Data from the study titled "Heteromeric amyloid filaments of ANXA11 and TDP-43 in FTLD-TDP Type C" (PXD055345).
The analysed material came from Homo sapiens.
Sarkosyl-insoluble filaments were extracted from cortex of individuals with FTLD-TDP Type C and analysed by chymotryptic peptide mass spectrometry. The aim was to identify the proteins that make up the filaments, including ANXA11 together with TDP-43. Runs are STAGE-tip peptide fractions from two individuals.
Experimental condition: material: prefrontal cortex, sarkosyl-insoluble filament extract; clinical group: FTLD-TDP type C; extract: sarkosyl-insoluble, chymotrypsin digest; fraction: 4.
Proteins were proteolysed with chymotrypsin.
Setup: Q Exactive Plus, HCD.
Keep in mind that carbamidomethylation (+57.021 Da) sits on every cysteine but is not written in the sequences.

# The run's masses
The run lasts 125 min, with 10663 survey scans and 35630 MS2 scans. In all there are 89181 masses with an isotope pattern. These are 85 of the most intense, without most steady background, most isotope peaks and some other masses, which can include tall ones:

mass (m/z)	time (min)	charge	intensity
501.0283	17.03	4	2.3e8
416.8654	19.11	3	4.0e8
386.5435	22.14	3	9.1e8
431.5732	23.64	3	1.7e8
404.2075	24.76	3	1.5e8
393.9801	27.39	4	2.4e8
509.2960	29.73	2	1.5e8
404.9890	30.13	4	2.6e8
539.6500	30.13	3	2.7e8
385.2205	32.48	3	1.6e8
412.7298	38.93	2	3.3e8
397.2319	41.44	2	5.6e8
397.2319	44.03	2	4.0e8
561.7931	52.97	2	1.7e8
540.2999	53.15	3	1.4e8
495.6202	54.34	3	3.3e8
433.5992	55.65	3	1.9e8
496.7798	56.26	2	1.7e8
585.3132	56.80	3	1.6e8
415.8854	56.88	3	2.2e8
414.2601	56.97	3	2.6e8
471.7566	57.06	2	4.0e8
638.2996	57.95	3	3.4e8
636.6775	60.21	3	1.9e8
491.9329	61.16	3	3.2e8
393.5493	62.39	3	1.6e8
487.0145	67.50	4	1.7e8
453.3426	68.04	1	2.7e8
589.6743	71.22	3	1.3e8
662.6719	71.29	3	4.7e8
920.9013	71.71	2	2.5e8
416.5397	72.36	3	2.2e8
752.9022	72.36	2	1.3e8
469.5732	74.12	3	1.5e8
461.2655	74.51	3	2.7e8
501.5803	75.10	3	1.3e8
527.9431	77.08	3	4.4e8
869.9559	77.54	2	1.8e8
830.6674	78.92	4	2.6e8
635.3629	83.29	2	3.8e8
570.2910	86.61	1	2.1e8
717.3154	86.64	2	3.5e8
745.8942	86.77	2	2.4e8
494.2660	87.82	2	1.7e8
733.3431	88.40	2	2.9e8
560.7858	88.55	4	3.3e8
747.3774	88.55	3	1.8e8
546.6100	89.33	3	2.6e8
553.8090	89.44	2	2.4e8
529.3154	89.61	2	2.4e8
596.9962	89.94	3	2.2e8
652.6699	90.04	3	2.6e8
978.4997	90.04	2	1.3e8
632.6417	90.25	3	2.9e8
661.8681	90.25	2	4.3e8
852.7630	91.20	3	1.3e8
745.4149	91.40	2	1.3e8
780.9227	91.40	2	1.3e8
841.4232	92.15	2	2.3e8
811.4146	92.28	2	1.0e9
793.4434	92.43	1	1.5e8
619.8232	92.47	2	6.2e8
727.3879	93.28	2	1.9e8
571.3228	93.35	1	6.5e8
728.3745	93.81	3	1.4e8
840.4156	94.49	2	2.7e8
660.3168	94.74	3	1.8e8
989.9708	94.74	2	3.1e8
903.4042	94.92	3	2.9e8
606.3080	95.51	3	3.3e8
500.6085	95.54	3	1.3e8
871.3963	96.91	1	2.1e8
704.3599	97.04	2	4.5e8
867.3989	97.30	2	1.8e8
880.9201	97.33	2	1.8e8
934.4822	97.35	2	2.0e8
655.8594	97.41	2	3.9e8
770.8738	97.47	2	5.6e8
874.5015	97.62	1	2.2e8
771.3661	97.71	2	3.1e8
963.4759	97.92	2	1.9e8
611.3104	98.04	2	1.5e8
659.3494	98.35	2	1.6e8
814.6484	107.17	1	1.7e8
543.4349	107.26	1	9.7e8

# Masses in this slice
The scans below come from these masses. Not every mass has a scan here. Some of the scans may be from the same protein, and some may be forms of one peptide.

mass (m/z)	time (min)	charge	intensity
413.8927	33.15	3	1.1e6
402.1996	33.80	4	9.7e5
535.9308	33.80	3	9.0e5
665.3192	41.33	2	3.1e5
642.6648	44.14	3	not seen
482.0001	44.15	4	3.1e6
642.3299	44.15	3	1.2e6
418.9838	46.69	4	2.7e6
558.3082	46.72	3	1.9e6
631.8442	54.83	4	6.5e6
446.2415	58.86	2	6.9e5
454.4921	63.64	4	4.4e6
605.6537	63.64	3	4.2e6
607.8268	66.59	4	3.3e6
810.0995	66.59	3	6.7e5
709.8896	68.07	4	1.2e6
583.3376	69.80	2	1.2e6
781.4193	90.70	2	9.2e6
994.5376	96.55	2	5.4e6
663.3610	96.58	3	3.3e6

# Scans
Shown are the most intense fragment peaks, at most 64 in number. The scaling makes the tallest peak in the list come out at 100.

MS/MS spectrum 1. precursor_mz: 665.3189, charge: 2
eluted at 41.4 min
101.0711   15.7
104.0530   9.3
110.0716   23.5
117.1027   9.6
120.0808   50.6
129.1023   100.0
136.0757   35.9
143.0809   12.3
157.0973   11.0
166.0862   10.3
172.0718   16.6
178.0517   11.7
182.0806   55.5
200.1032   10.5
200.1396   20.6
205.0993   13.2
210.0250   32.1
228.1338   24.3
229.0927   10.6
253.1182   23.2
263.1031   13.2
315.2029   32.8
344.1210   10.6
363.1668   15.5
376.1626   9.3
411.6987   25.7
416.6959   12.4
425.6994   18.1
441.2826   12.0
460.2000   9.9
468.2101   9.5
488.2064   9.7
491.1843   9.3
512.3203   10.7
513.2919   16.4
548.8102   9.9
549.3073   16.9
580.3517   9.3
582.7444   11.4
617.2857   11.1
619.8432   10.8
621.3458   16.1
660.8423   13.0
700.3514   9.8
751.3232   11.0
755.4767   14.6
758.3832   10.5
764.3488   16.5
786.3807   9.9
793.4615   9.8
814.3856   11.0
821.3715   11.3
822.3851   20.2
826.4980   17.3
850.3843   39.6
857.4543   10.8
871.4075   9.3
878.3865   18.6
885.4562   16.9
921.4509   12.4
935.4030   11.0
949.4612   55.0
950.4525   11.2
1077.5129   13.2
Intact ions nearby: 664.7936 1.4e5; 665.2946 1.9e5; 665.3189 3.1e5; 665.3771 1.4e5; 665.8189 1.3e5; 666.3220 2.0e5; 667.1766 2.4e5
Ranking:
1. TMNRM(ox)TVVQAY, 70%
2. TM(ox)NRMTVVQAY, 30%
The fragments leave the site open.
Matched peaks for the leading candidate: 182.0806 y1+, 253.1182 y2+, 751.3232 b6+, 376.1626 b6++, 850.3843 b7+, 425.6994 b7++, 949.4612 b8+, 1077.5129 b9+, 363.1668 y3-H2O+, 416.6959 b7-H2O++, 885.4562 b8-CH4SO+, 205.0993 a2+, 101.0711 immonium Q, 104.0530 immonium M, 136.0757 immonium Y

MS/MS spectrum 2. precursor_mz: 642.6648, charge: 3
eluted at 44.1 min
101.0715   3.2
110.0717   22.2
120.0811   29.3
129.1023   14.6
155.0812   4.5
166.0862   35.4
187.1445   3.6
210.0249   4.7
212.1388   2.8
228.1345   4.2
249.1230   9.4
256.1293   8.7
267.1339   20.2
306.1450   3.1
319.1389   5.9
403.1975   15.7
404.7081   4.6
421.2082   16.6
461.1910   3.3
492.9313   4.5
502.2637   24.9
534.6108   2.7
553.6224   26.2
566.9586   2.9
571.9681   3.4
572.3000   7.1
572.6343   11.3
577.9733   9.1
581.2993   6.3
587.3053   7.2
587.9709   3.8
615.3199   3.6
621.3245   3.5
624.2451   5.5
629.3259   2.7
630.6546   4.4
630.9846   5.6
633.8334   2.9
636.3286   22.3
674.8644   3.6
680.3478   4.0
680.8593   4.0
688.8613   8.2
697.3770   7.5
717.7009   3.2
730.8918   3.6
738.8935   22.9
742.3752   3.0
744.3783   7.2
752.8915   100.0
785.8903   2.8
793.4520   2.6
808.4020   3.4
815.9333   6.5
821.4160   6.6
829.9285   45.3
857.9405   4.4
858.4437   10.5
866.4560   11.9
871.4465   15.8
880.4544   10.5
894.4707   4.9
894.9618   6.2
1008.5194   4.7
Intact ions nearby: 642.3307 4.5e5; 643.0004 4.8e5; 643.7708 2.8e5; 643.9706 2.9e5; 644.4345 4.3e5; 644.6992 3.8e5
Ranking:
1. HKEREQPPRFAQPGTF selected as M+1, 90%
Matched peaks: 166.0862 y1+, 267.1339 y2+, 421.2082 y4+, 894.4707 y15++, 680.3478 b5+, 808.4020 b6+, 404.7081 b6++, 688.8613 b11++, 752.8915 b12++, 829.9285 b14++, 880.4544 b15++, 249.1230 y2-H2O+, 306.1450 y3-H2O+, 403.1975 y4-H2O+, 744.3783 b12-NH3++, 821.4160 b14-NH3++, 871.4465 b15-H2O++, 636.3286 precursor-H2O+++, 155.0812 int. PG, 256.1293 int. PGT, 697.3770 int. PPRFAQ, 101.0715 immonium Q, 110.0717 immonium H, 120.0811 immonium F

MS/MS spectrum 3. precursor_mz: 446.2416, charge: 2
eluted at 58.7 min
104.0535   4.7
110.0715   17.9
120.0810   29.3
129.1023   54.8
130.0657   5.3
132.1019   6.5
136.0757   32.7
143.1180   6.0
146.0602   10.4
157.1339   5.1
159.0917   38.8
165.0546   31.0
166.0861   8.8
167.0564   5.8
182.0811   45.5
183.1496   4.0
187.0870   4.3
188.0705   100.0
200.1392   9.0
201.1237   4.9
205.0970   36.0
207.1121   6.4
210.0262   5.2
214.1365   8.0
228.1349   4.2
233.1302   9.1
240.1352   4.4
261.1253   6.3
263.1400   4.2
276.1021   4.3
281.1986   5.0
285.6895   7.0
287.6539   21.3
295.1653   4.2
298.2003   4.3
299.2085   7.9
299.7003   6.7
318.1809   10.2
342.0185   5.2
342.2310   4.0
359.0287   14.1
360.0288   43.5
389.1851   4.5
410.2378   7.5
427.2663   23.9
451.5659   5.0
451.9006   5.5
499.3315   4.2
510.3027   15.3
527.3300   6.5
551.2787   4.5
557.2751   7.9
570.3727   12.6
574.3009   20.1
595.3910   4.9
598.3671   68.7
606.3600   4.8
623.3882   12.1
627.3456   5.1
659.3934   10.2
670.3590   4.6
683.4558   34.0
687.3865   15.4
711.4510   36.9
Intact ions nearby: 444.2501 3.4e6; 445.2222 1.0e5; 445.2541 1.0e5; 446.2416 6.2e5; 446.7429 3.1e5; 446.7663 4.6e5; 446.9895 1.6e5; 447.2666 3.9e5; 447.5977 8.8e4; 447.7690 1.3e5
Ranking:
1. KAVQM(ox)LW, 70%
2. KGLQM(ox)LW, 30%
Another sequence also explains some of the peaks.
Matched peaks for the leading candidate: 205.0970 y1+, 318.1809 y2+, 200.1392 b2+, 299.2085 b3+, 427.2663 b4+, 214.1365 b4++, 574.3009 b5+, 287.6539 b5++, 687.3865 b6+, 187.0870 y1-H2O+, 281.1986 b3-H2O+, 410.2378 b4-NH3+, 510.3027 b5-CH4SO+, 557.2751 b5-NH3+, 623.3882 b6-CH4SO+, 670.3590 b6-NH3+, 659.3934 a6+, 389.1851 int. QM(ox)L, 104.0535 immonium M, 159.0917 immonium W

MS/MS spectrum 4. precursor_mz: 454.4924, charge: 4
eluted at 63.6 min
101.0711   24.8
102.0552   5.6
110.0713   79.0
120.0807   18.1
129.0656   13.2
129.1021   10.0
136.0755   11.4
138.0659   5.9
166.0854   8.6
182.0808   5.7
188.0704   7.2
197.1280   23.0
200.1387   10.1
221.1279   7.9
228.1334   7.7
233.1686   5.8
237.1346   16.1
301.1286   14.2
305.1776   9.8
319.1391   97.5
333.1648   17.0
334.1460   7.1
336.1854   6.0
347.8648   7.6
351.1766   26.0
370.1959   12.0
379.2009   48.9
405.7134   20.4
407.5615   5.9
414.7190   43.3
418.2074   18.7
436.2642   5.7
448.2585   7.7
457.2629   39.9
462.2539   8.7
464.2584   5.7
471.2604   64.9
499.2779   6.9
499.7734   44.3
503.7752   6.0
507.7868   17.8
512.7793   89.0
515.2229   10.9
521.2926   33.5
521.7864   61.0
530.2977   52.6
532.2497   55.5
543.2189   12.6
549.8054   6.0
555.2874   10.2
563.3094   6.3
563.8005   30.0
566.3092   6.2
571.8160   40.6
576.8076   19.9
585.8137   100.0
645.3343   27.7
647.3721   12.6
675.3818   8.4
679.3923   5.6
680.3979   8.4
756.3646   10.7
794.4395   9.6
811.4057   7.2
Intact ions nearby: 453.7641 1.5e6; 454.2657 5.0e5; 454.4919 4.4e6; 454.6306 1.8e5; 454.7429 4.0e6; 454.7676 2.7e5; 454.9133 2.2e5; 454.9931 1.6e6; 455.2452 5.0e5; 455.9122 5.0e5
Ranking:
1. ELRSRDALTQINVHY, 99%
Matched peaks: 182.0808 y1+, 319.1391 y2+, 418.2074 y3+, 532.2497 y4+, 645.3343 y5+, 379.2009 b6++, 414.7190 b7++, 471.2604 b8++, 521.7864 b9++, 585.8137 b10++, 301.1286 y2-H2O+, 515.2229 y4-NH3+, 756.3646 y6-NH3+, 370.1959 b6-H2O++, 811.4057 b7-NH3+, 405.7134 b7-H2O++, 462.2539 b8-H2O++, 512.7793 b9-H2O++, 576.8076 b10-H2O++, 102.0552 a1+, 200.1387 int. IN-CO, 228.1334 int. IN, 237.1346 int. VH, 351.1766 int. NVH, 464.2584 int. INVH, 101.0711 immonium Q, 110.0713 immonium H, 136.0755 immonium Y

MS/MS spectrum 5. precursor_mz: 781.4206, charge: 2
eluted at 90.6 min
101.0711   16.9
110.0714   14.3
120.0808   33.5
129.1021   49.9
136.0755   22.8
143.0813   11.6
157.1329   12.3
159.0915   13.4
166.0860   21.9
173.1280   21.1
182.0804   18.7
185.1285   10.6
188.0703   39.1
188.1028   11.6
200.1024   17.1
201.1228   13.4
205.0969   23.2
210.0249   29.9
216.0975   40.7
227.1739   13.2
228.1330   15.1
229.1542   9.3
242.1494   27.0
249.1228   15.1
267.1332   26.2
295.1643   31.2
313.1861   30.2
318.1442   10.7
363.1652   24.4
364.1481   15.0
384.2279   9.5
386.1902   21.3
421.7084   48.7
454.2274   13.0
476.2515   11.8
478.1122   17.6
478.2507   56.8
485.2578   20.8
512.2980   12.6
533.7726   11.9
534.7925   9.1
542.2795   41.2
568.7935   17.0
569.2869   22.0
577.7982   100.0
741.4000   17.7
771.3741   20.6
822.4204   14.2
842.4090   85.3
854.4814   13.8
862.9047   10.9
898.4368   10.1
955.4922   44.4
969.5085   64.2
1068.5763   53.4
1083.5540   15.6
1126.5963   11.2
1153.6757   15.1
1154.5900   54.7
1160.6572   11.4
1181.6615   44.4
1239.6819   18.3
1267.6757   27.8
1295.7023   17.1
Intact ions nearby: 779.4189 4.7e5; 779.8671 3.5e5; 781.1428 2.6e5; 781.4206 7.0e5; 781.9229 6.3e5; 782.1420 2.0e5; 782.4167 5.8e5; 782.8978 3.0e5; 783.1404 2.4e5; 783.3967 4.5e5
Ranking:
1. NRIQTQIDVINTF, 99%
Matched peaks: 166.0860 y1+, 267.1332 y2+, 512.2980 b4+, 741.4000 b6+, 854.4814 b7+, 969.5085 b8+, 485.2578 b8++, 1068.5763 b9+, 534.7925 b9++, 1181.6615 b10+, 1295.7023 b11+, 249.1228 y2-H2O+, 363.1652 y3-H2O+, 364.1481 y3-NH3+, 476.2515 y4-H2O+, 101.0711 immonium Q, 120.0808 immonium F

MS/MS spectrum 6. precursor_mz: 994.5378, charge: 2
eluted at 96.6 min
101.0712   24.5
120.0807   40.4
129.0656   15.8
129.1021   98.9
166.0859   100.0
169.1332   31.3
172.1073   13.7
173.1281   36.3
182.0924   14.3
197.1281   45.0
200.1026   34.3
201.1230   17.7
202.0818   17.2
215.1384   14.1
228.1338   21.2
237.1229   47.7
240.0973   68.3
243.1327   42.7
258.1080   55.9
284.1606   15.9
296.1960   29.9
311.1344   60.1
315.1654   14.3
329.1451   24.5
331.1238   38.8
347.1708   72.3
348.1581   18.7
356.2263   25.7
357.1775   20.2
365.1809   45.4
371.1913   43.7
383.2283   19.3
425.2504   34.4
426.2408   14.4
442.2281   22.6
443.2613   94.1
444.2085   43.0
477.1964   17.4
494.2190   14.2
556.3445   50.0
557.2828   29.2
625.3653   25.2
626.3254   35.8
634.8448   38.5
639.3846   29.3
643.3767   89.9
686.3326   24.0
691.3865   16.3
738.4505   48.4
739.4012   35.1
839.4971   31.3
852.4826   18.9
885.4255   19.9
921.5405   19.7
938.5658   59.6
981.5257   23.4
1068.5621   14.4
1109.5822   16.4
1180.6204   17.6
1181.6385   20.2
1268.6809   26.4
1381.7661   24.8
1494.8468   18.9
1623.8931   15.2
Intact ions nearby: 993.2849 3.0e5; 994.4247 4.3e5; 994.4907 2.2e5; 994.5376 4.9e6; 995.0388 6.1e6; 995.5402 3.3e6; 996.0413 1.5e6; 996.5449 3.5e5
Ranking:
1. TVKNLSPVVSNELLEQAF, 99%
Matched peaks: 166.0859 y1+, 237.1229 y2+, 365.1809 y3+, 494.2190 y4+, 201.1230 b2+, 443.2613 b4+, 556.3445 b5+, 643.3767 b6+, 839.4971 b8+, 938.5658 b9+, 1268.6809 b12+, 634.8448 b12++, 1381.7661 b13+, 691.3865 b13++, 1494.8468 b14+, 1623.8931 b15+, 347.1708 y3-H2O+, 348.1581 y3-NH3+, 477.1964 y4-NH3+, 425.2504 b4-H2O+, 625.3653 b6-H2O+, 921.5405 b9-NH3+, 626.3254 b12-NH3++, 173.1281 a2+, 169.1332 int. PV-CO, 172.1073 int. QA-CO, 197.1281 int. PV, 200.1026 int. QA, 202.0818 int. SN, 215.1384 int. EL-CO, 228.1338 int. NL, 240.0973 int. EQ-H2O, 243.1327 int. EL, 258.1080 int. EQ, 284.1606 int. SPV, 296.1960 int. PVV, 311.1344 int. EQA-H2O, 315.1654 int. NLS, 329.1451 int. EQA, 331.1238 int. SNE, 356.2263 int. KNL, 357.1775 int. NEL, 371.1913 int. LEQ, 383.2283 int. SPVV, 442.2281 int. LEQA, 444.2085 int. SNEL, 101.0712 immonium Q, 120.0807 immonium F

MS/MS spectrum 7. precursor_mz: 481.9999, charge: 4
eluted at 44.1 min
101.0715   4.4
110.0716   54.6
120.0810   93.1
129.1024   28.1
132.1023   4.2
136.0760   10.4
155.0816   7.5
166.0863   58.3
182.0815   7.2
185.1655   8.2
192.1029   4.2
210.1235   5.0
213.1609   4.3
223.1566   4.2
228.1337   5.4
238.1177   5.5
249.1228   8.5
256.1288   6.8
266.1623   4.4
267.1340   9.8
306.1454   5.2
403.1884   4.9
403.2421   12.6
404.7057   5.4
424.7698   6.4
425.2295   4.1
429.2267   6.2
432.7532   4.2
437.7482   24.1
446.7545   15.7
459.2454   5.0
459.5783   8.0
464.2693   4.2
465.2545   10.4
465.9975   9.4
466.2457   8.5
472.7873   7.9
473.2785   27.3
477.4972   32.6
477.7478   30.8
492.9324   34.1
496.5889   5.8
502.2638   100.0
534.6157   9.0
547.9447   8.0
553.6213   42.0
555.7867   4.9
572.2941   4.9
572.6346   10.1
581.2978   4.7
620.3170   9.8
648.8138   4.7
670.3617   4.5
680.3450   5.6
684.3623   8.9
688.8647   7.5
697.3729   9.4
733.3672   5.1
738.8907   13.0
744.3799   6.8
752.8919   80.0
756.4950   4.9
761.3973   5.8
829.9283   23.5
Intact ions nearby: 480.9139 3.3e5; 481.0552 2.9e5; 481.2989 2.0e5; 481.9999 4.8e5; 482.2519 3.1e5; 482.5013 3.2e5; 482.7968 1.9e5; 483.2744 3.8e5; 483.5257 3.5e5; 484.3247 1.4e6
Ranking:
1. HKEREQPPRFAQPGTF, 99%
Matched peaks: 166.0863 y1+, 267.1340 y2+, 266.1623 b2+, 680.3450 b5+, 404.7057 b6++, 688.8647 b11++, 459.5783 b11+++, 752.8919 b12++, 502.2638 b12+++, 534.6157 b13+++, 829.9283 b14++, 553.6213 b14+++, 249.1228 y2-H2O+, 306.1454 y3-H2O+, 744.3799 b12-NH3++, 477.4972 precursor-H2O++++, 477.7478 precursor-NH3++++, 155.0816 int. PG, 238.1177 int. PGT-H2O, 256.1288 int. PGT, 101.0715 immonium Q, 110.0716 immonium H, 120.0810 immonium F

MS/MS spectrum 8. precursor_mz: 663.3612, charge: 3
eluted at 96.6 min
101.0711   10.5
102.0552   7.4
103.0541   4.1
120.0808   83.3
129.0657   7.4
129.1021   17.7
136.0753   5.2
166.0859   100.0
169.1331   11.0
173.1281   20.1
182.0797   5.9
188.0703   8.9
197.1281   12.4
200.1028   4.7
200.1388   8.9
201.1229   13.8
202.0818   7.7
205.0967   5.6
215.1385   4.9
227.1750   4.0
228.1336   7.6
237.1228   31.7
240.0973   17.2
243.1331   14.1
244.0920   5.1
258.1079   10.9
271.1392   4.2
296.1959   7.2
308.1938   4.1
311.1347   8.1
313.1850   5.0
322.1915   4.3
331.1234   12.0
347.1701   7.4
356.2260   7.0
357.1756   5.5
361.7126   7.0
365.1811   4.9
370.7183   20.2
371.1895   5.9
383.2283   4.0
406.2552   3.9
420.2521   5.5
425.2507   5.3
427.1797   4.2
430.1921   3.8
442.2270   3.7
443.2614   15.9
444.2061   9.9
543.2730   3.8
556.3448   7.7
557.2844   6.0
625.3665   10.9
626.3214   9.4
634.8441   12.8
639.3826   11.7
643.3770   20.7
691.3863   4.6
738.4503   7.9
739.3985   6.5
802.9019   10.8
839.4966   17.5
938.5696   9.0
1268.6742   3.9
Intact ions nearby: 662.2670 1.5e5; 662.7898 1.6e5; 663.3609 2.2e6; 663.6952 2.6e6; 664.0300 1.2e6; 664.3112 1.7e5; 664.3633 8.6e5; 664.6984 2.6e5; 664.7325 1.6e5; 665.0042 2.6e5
The same neutral mass as scan 6, at another charge and at about the same time. The peaks in common include that scan's b8+, b9+, b12+, b12++, b13++, y1+, y2+ and y3+.
Ranking:
1. TVKNLSPVVSNELLEQAF, 99%
Matched peaks: 166.0859 y1+, 237.1228 y2+, 365.1811 y3+, 201.1229 b2+, 443.2614 b4+, 556.3448 b5+, 643.3770 b6+, 322.1915 b6++, 370.7183 b7++, 839.4966 b8+, 420.2521 b8++, 938.5696 b9+, 1268.6742 b12+, 634.8441 b12++, 691.3863 b13++, 347.1701 y3-H2O+, 425.2507 b4-H2O+, 625.3665 b6-H2O+, 313.1850 b6-H2O++, 361.7126 b7-H2O++, 173.1281 a2+, 169.1331 int. PV-CO, 197.1281 int. PV, 200.1028 int. QA, 200.1388 int. NL-CO, 202.0818 int. SN, 215.1385 int. EL-CO, 227.1750 int. LL, 228.1336 int. NL, 240.0973 int. EQ-H2O, 243.1331 int. EL, 244.0920 int. NE, 258.1079 int. EQ, 296.1959 int. PVV, 331.1234 int. SNE, 356.2260 int. KNL, 357.1756 int. NEL, 371.1895 int. LEQ, 383.2283 int. SPVV, 430.1921 int. VSNE, 442.2270 int. LEQA, 444.2061 int. SNEL, 101.0711 immonium Q, 102.0552 immonium E, 120.0808 immonium F

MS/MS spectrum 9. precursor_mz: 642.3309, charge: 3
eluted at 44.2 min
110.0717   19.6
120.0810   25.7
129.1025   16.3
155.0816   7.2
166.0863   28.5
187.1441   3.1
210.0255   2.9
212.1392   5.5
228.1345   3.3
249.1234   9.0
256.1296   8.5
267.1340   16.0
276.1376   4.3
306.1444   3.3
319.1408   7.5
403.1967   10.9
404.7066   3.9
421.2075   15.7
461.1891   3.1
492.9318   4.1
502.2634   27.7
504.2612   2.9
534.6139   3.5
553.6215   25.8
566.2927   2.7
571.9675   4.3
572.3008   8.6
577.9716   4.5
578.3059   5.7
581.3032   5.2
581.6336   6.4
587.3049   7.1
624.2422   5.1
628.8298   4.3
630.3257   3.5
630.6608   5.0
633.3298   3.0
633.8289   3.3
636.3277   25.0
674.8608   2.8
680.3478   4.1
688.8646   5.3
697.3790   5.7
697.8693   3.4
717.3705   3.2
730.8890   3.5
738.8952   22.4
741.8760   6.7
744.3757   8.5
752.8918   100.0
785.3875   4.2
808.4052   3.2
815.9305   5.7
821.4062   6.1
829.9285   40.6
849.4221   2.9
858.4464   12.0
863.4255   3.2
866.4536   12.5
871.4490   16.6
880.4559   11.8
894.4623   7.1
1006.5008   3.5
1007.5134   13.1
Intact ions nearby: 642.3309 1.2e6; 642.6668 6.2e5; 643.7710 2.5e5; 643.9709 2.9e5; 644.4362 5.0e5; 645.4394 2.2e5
Same neutral mass as scan 7, at another charge and at about the same time. Shared peaks include that scan's b5+, b6++, b11++, b12++, b14++, y1+ and y2+.
Ranking:
1. HKEREQPPRFAQPGTF, 90%
Matched peaks: 166.0863 y1+, 267.1340 y2+, 421.2075 y4+, 894.4623 y15++, 680.3478 b5+, 808.4052 b6+, 404.7066 b6++, 688.8646 b11++, 752.8918 b12++, 829.9285 b14++, 880.4559 b15++, 249.1234 y2-H2O+, 306.1444 y3-H2O+, 403.1967 y4-H2O+, 744.3757 b12-NH3++, 871.4490 b15-H2O++, 636.3277 precursor-H2O+++, 155.0816 int. PG, 256.1296 int. PGT, 697.3790 int. PPRFAQ, 110.0717 immonium H, 120.0810 immonium F

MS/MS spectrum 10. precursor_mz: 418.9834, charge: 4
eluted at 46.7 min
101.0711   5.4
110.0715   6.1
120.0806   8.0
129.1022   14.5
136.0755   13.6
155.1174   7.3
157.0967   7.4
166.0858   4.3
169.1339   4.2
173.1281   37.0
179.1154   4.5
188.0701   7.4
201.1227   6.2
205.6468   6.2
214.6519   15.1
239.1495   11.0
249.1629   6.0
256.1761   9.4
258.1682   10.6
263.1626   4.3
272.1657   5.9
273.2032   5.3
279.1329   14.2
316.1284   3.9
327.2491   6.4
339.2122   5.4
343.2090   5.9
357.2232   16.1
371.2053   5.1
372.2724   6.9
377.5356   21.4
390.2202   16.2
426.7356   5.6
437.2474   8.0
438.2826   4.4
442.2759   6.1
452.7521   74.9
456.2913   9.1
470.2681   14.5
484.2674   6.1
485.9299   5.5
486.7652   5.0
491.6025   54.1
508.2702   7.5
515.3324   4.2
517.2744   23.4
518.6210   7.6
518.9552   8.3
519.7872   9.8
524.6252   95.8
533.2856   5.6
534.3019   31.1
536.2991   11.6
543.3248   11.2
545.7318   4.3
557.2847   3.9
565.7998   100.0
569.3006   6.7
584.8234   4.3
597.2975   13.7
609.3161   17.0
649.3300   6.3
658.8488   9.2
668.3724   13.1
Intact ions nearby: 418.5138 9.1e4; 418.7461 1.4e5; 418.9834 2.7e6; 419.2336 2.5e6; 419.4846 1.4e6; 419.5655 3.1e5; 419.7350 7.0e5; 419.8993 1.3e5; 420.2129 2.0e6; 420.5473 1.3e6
Ranking:
1. TVRVSPEVRDVRPY, 99%
Matched peaks: 279.1329 y2+, 534.3019 y4+, 649.3300 y5+, 452.7521 y7++, 517.2744 y8++, 565.7998 y9++, 377.5356 y9+++, 609.3161 y10++, 658.8488 y11++, 491.6025 y12+++, 524.6252 y13+++, 201.1227 b2+, 357.2232 b3+, 179.1154 b3++, 456.2913 b4+, 543.3248 b5+, 272.1657 b5++, 508.2702 y8-H2O++, 557.2847 y9-NH3++, 339.2122 b3-H2O+, 438.2826 b4-H2O+, 263.1626 b5-H2O++, 173.1281 a2+, 515.3324 a5+, 256.1761 int. VR, 343.2090 int. RVS, 371.2053 int. VRD, 442.2759 int. VRVS, 470.2681 int. VRDV, 597.2975 int. PEVRD, 136.0755 immonium Y

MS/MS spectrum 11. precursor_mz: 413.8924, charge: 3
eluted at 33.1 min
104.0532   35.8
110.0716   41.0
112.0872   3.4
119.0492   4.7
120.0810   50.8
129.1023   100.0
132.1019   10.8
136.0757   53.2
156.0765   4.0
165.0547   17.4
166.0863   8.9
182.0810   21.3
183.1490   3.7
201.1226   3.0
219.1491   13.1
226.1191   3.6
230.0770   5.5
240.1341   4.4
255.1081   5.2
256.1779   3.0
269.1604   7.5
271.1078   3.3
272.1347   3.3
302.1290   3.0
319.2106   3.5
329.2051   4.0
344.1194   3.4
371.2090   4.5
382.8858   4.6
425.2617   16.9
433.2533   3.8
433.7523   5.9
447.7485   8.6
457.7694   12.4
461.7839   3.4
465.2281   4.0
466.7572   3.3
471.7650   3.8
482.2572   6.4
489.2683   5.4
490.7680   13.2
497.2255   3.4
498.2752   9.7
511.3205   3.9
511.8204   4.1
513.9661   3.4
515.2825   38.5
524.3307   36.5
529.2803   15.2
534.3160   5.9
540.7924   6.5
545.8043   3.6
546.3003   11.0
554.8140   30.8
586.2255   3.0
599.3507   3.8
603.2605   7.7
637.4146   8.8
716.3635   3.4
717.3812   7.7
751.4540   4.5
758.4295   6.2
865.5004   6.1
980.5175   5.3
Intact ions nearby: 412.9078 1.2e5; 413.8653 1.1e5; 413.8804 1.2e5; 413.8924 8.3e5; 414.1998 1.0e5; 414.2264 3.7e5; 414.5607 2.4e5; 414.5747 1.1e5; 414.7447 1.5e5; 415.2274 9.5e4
Ranking:
1. MKDNNLVRHL, 99%
Matched peaks: 132.1019 y1+, 269.1604 y2+, 425.2617 y3+, 524.3307 y4+, 637.4146 y5+, 319.2106 y5++, 751.4540 y6+, 865.5004 y7+, 433.2533 y7++, 980.5175 y8+, 490.7680 y8++, 554.8140 y9++, 603.2605 b5+, 302.1290 b5++, 482.2572 y8-NH3++, 545.8043 y9-H2O++, 546.3003 y9-NH3++, 586.2255 b5-NH3+, 344.1194 int. DNN, 104.0532 immonium M, 110.0716 immonium H, 112.0872 immonium R-NH3

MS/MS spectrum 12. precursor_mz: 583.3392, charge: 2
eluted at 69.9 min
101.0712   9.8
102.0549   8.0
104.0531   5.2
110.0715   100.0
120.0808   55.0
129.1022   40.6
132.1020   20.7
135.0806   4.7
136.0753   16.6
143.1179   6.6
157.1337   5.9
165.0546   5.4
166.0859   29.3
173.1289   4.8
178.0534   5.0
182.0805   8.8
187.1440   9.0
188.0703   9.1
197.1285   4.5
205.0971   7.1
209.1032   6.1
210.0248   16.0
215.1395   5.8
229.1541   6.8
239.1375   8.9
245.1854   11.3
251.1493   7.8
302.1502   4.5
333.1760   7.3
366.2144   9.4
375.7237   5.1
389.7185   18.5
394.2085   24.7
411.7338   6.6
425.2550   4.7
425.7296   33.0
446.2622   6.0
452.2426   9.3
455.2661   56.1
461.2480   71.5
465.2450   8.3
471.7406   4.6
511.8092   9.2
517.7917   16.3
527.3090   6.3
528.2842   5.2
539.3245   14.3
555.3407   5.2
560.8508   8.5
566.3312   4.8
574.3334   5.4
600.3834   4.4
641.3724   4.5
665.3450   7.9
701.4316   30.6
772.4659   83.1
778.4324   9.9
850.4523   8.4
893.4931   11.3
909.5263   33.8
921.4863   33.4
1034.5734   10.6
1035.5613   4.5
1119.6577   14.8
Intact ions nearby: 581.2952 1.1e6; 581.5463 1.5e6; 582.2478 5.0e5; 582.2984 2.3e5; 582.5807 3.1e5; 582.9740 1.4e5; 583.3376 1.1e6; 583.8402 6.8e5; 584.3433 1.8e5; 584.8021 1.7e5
Ranking:
1. (ac)-TLHATRGAALL, 99%
Matched peaks: 132.1020 y1+, 245.1854 y2+, 600.3834 y6+, 701.4316 y7+, 772.4659 y8+, 909.5263 y9+, 455.2661 y9++, 511.8092 y10++, 394.2085 b3+, 465.2450 b4+, 850.4523 b8+, 425.7296 b8++, 921.4863 b9+, 461.2480 b9++, 1034.5734 b10+, 517.7917 b10++, 446.2622 y9-H2O++, 239.1375 b2-H2O+, 452.2426 b9-H2O++, 229.1541 a2+, 366.2144 a3+, 893.4931 a9+, 574.3334 precursor-H2O++, 209.1032 int. HA, 251.1493 int. LH, 110.0715 immonium H

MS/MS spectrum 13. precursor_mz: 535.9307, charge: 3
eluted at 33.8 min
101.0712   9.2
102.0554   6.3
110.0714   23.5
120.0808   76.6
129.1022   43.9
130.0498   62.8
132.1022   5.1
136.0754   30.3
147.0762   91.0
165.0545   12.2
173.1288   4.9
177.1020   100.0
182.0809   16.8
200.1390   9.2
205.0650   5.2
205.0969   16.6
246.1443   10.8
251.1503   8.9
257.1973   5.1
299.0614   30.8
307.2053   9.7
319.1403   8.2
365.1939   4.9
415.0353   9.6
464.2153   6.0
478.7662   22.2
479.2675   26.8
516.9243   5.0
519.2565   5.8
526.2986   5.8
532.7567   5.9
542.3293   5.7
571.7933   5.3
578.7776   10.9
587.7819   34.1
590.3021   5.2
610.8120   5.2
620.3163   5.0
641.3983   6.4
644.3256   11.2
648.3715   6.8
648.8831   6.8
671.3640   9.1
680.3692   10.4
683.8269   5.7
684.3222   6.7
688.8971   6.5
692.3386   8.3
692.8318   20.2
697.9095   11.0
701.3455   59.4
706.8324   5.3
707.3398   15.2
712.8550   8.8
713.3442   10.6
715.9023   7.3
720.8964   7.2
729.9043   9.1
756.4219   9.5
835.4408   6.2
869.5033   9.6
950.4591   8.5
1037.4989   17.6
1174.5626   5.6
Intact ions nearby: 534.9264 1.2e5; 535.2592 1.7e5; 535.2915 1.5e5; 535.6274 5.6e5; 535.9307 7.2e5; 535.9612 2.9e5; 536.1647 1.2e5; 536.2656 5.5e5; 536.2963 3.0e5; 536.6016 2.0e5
Ranking:
1. GFNLHSDKSRPGQY, 99%
Matched peaks: 182.0809 y1+, 464.2153 y4+, 620.3163 y5+, 707.3398 y6+, 835.4408 y7+, 950.4591 y8+, 1037.4989 y9+, 519.2565 y9++, 1174.5626 y10+, 587.7819 y10++, 644.3256 y11++, 701.3455 y12++, 516.9243 y13+++, 205.0969 b2+, 319.1403 b3+, 571.7933 b10++, 712.8550 b13++, 578.7776 y10-H2O++, 692.3386 y12-H2O++, 692.8318 y12-NH3++, 177.1020 a2+, 251.1503 int. LH, 365.1939 int. NLH, 101.0712 immonium Q, 110.0714 immonium H, 120.0808 immonium F, 136.0754 immonium Y

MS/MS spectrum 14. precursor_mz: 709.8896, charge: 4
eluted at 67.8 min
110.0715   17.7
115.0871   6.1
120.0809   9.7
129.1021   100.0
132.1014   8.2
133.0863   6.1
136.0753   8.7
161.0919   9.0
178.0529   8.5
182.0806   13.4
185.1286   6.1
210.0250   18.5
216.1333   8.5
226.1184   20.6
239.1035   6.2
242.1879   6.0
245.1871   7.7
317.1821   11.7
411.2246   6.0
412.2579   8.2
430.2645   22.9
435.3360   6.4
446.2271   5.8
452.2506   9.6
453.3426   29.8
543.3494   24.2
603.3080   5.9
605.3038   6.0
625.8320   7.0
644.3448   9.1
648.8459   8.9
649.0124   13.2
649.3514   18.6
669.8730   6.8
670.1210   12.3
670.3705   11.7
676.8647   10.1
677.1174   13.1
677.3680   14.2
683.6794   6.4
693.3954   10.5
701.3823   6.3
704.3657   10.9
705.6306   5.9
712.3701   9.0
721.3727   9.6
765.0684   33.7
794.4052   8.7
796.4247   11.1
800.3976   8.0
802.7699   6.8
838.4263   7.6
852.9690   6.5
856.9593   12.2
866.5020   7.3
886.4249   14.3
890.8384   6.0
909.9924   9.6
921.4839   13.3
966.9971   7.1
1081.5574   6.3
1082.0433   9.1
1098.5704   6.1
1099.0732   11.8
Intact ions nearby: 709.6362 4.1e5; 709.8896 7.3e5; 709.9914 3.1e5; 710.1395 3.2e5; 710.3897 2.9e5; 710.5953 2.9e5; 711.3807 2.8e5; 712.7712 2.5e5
Ranking:
1. TSKILPPEKEGGLPRQVGNKTECALL selected as M+1, 90%
Matched peaks: 132.1014 y1+, 245.1871 y2+, 605.3038 y5+, 856.9593 y16++, 921.4839 y17++, 1098.5704 y20++, 765.0684 y21+++, 802.7699 y22+++, 317.1821 b3+, 430.2645 b4+, 543.3494 b5+, 866.5020 b8+, 412.2579 b4-H2O+, 161.0919 a2+, 452.2506 int. PPEK, 1099.0732 y20++ isotope

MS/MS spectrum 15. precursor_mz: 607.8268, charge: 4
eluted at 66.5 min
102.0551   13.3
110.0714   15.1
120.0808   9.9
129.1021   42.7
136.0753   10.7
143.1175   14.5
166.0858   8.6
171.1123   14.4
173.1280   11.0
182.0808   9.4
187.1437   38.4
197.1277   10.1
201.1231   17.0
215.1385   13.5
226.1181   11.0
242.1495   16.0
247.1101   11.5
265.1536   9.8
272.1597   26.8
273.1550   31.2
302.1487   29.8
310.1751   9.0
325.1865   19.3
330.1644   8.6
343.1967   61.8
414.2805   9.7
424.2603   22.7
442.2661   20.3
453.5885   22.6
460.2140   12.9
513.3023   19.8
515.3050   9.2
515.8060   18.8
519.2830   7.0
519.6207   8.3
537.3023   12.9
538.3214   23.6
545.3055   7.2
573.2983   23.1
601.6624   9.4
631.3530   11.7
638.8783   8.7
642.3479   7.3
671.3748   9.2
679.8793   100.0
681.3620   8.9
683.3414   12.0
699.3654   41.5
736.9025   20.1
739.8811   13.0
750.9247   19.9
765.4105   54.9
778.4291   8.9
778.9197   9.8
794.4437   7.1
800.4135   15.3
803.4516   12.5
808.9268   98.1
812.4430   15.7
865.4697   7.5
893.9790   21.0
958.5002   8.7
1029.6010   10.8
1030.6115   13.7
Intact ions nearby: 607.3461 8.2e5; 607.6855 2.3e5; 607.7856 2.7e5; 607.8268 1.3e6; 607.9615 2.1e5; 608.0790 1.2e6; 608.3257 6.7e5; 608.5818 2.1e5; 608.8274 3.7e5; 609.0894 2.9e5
Ranking:
1. KTSPVEGLSGNPADLEKRRQVF, 99%
Matched peaks: 166.0858 y1+, 265.1536 y2+, 538.3214 y8++, 631.3530 y10++, 679.8793 y11++, 453.5885 y11+++, 736.9025 y12++, 765.4105 y13++, 808.9268 y14++, 865.4697 y15++, 893.9790 y16++, 958.5002 y17++, 513.3023 b5+, 642.3479 b6+, 699.3654 b7+, 812.4430 b8+, 800.4135 y14-NH3++, 794.4437 b8-H2O+, 671.3748 a7+, 143.1175 int. GL-CO, 171.1123 int. GL, 173.1280 int. LS-CO, 197.1277 int. PV, 201.1231 int. LS, 102.0551 immonium E, 120.0808 immonium F

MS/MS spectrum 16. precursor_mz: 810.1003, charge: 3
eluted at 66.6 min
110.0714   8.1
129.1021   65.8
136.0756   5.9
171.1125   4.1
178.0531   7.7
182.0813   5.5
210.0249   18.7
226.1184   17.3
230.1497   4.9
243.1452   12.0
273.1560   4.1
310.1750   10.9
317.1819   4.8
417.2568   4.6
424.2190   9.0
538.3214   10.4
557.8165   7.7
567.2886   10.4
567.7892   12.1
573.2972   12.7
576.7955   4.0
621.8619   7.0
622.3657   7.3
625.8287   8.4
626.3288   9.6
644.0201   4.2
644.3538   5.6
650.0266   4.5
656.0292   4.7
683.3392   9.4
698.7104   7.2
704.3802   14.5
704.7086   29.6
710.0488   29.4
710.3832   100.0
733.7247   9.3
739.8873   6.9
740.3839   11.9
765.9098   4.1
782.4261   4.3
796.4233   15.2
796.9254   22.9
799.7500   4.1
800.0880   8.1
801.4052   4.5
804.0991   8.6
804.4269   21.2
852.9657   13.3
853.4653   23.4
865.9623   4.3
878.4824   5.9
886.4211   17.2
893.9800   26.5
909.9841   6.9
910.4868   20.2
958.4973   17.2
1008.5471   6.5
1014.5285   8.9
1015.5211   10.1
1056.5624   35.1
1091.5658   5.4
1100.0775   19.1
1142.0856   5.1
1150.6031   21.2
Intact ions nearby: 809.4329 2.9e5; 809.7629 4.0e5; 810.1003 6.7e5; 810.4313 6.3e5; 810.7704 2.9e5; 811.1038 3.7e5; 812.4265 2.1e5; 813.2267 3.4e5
Same neutral mass as scan 15, in a different charge state and at about the same time. The peaks in common include that scan's y8++, y16++ and y17++.
Ranking:
1. KTSPVEGLSGNPADLEKRRQVF, 90%
Matched peaks: 417.2568 y6++, 538.3214 y8++, 893.9800 y16++, 958.4973 y17++, 1056.5624 y19++, 704.7086 y19+++, 1100.0775 y20++, 733.7247 y20+++, 1150.6031 y21++, 230.1497 b2+, 317.1819 b3+, 1091.5658 y20-NH3++, 1142.0856 y21-NH3++, 804.0991 precursor-H2O+++, 804.4269 precursor-NH3+++

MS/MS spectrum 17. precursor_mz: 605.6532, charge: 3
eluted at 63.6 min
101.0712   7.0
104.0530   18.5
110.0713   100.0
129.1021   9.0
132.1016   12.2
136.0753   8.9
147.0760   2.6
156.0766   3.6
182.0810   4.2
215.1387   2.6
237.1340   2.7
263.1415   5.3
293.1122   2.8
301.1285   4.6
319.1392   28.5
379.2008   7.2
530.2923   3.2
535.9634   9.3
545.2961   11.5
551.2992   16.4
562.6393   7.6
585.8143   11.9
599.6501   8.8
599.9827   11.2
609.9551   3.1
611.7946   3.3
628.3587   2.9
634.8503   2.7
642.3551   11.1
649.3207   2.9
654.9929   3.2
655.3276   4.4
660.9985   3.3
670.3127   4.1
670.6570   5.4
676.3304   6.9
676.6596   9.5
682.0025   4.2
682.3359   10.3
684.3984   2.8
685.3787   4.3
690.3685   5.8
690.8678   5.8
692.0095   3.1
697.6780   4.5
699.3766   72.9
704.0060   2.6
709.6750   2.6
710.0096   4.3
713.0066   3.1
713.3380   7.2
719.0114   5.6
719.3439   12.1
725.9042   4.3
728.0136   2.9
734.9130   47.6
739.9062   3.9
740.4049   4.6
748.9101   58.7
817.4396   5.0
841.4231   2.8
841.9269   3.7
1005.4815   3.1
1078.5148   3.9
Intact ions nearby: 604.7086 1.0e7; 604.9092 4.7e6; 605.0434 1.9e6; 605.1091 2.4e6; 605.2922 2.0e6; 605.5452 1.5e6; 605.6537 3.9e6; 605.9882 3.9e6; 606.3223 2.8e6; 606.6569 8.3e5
The same neutral mass as scan 4, in a different charge state and at about the same time. The peaks in common include that scan's b6++, b10++, y1+ and y2+.
Ranking:
1. ELRSRDALTQINVHY, 90%
Matched peaks: 182.0810 y1+, 319.1392 y2+, 562.6393 y14+++, 379.2008 b6++, 585.8143 b10++, 642.3551 b11++, 699.3766 b12++, 748.9101 b13++, 817.4396 b14++, 301.1285 y2-H2O+, 690.3685 b12-H2O++, 690.8678 b12-NH3++, 739.9062 b13-H2O++, 215.1387 a2+, 599.6501 precursor-H2O+++, 599.9827 precursor-NH3+++, 237.1340 int. VH, 101.0712 immonium Q, 110.0713 immonium H, 136.0753 immonium Y, 740.4049 b13-H2O++ isotope

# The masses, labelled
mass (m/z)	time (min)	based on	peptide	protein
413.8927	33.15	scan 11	MKDNNLVRHL	ATP2B4 (or a close relative)
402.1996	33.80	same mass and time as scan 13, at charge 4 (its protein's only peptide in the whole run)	GFNLHSDKSRPGQY	NHERF2 (rests on one peptide)
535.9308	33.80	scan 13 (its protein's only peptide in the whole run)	GFNLHSDKSRPGQY	NHERF2 (rests on one peptide)
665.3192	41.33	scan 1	TMNRM(ox)TVVQAY (site uncertain)	ATP2B4 (or a close relative)
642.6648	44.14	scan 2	HKEREQPPRFAQPGTF selected as M+1	PSPC1
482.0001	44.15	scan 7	HKEREQPPRFAQPGTF	PSPC1
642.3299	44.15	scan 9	HKEREQPPRFAQPGTF	PSPC1
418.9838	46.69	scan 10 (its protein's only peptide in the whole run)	TVRVSPEVRDVRPY	LRRC47 (rests on one peptide)
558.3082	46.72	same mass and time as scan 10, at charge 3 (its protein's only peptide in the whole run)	TVRVSPEVRDVRPY	LRRC47 (rests on one peptide)
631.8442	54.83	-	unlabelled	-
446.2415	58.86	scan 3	KAVQM(ox)LW (uncertain)	ATP2B4 (or a close relative), if the peptide is right
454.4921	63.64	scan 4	ELRSRDALTQINVHY	ATP2B4
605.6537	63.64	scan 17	ELRSRDALTQINVHY	ATP2B4
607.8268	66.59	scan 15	KTSPVEGLSGNPADLEKRRQVF	ATP2B4
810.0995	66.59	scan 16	KTSPVEGLSGNPADLEKRRQVF	ATP2B4
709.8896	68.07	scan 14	TSKILPPEKEGGLPRQVGNKTECALL selected as M+1	ATP2B4
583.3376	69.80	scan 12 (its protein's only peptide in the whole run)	(ac)-TLHATRGAALL	NUMA1 (rests on one peptide)
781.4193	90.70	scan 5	NRIQTQIDVINTF	ATP2B4
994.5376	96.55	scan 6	TVKNLSPVVSNELLEQAF	PSPC1
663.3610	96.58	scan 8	TVKNLSPVVSNELLEQAF	PSPC1

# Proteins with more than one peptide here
- Scans 1, 4, 5, 11, 14, 15, 16 and 17: 6 peptides of Plasma membrane calcium-transporting ATPase 4 (ATP2B4, P23634). These scans cover residues 34-48, 59-80, 441-450, 471-481, 515-540 and 1098-1110 of its 1241 residues. 2 of the peptides could also come from a close relative. Scan 3 may belong here too.
- Scans 2, 6, 7, 8 and 9: 2 peptides of Paraspeckle component 1 (PSPC1, Q8WXF1). These scans cover residues 159-176 and 256-271 of its 523 residues.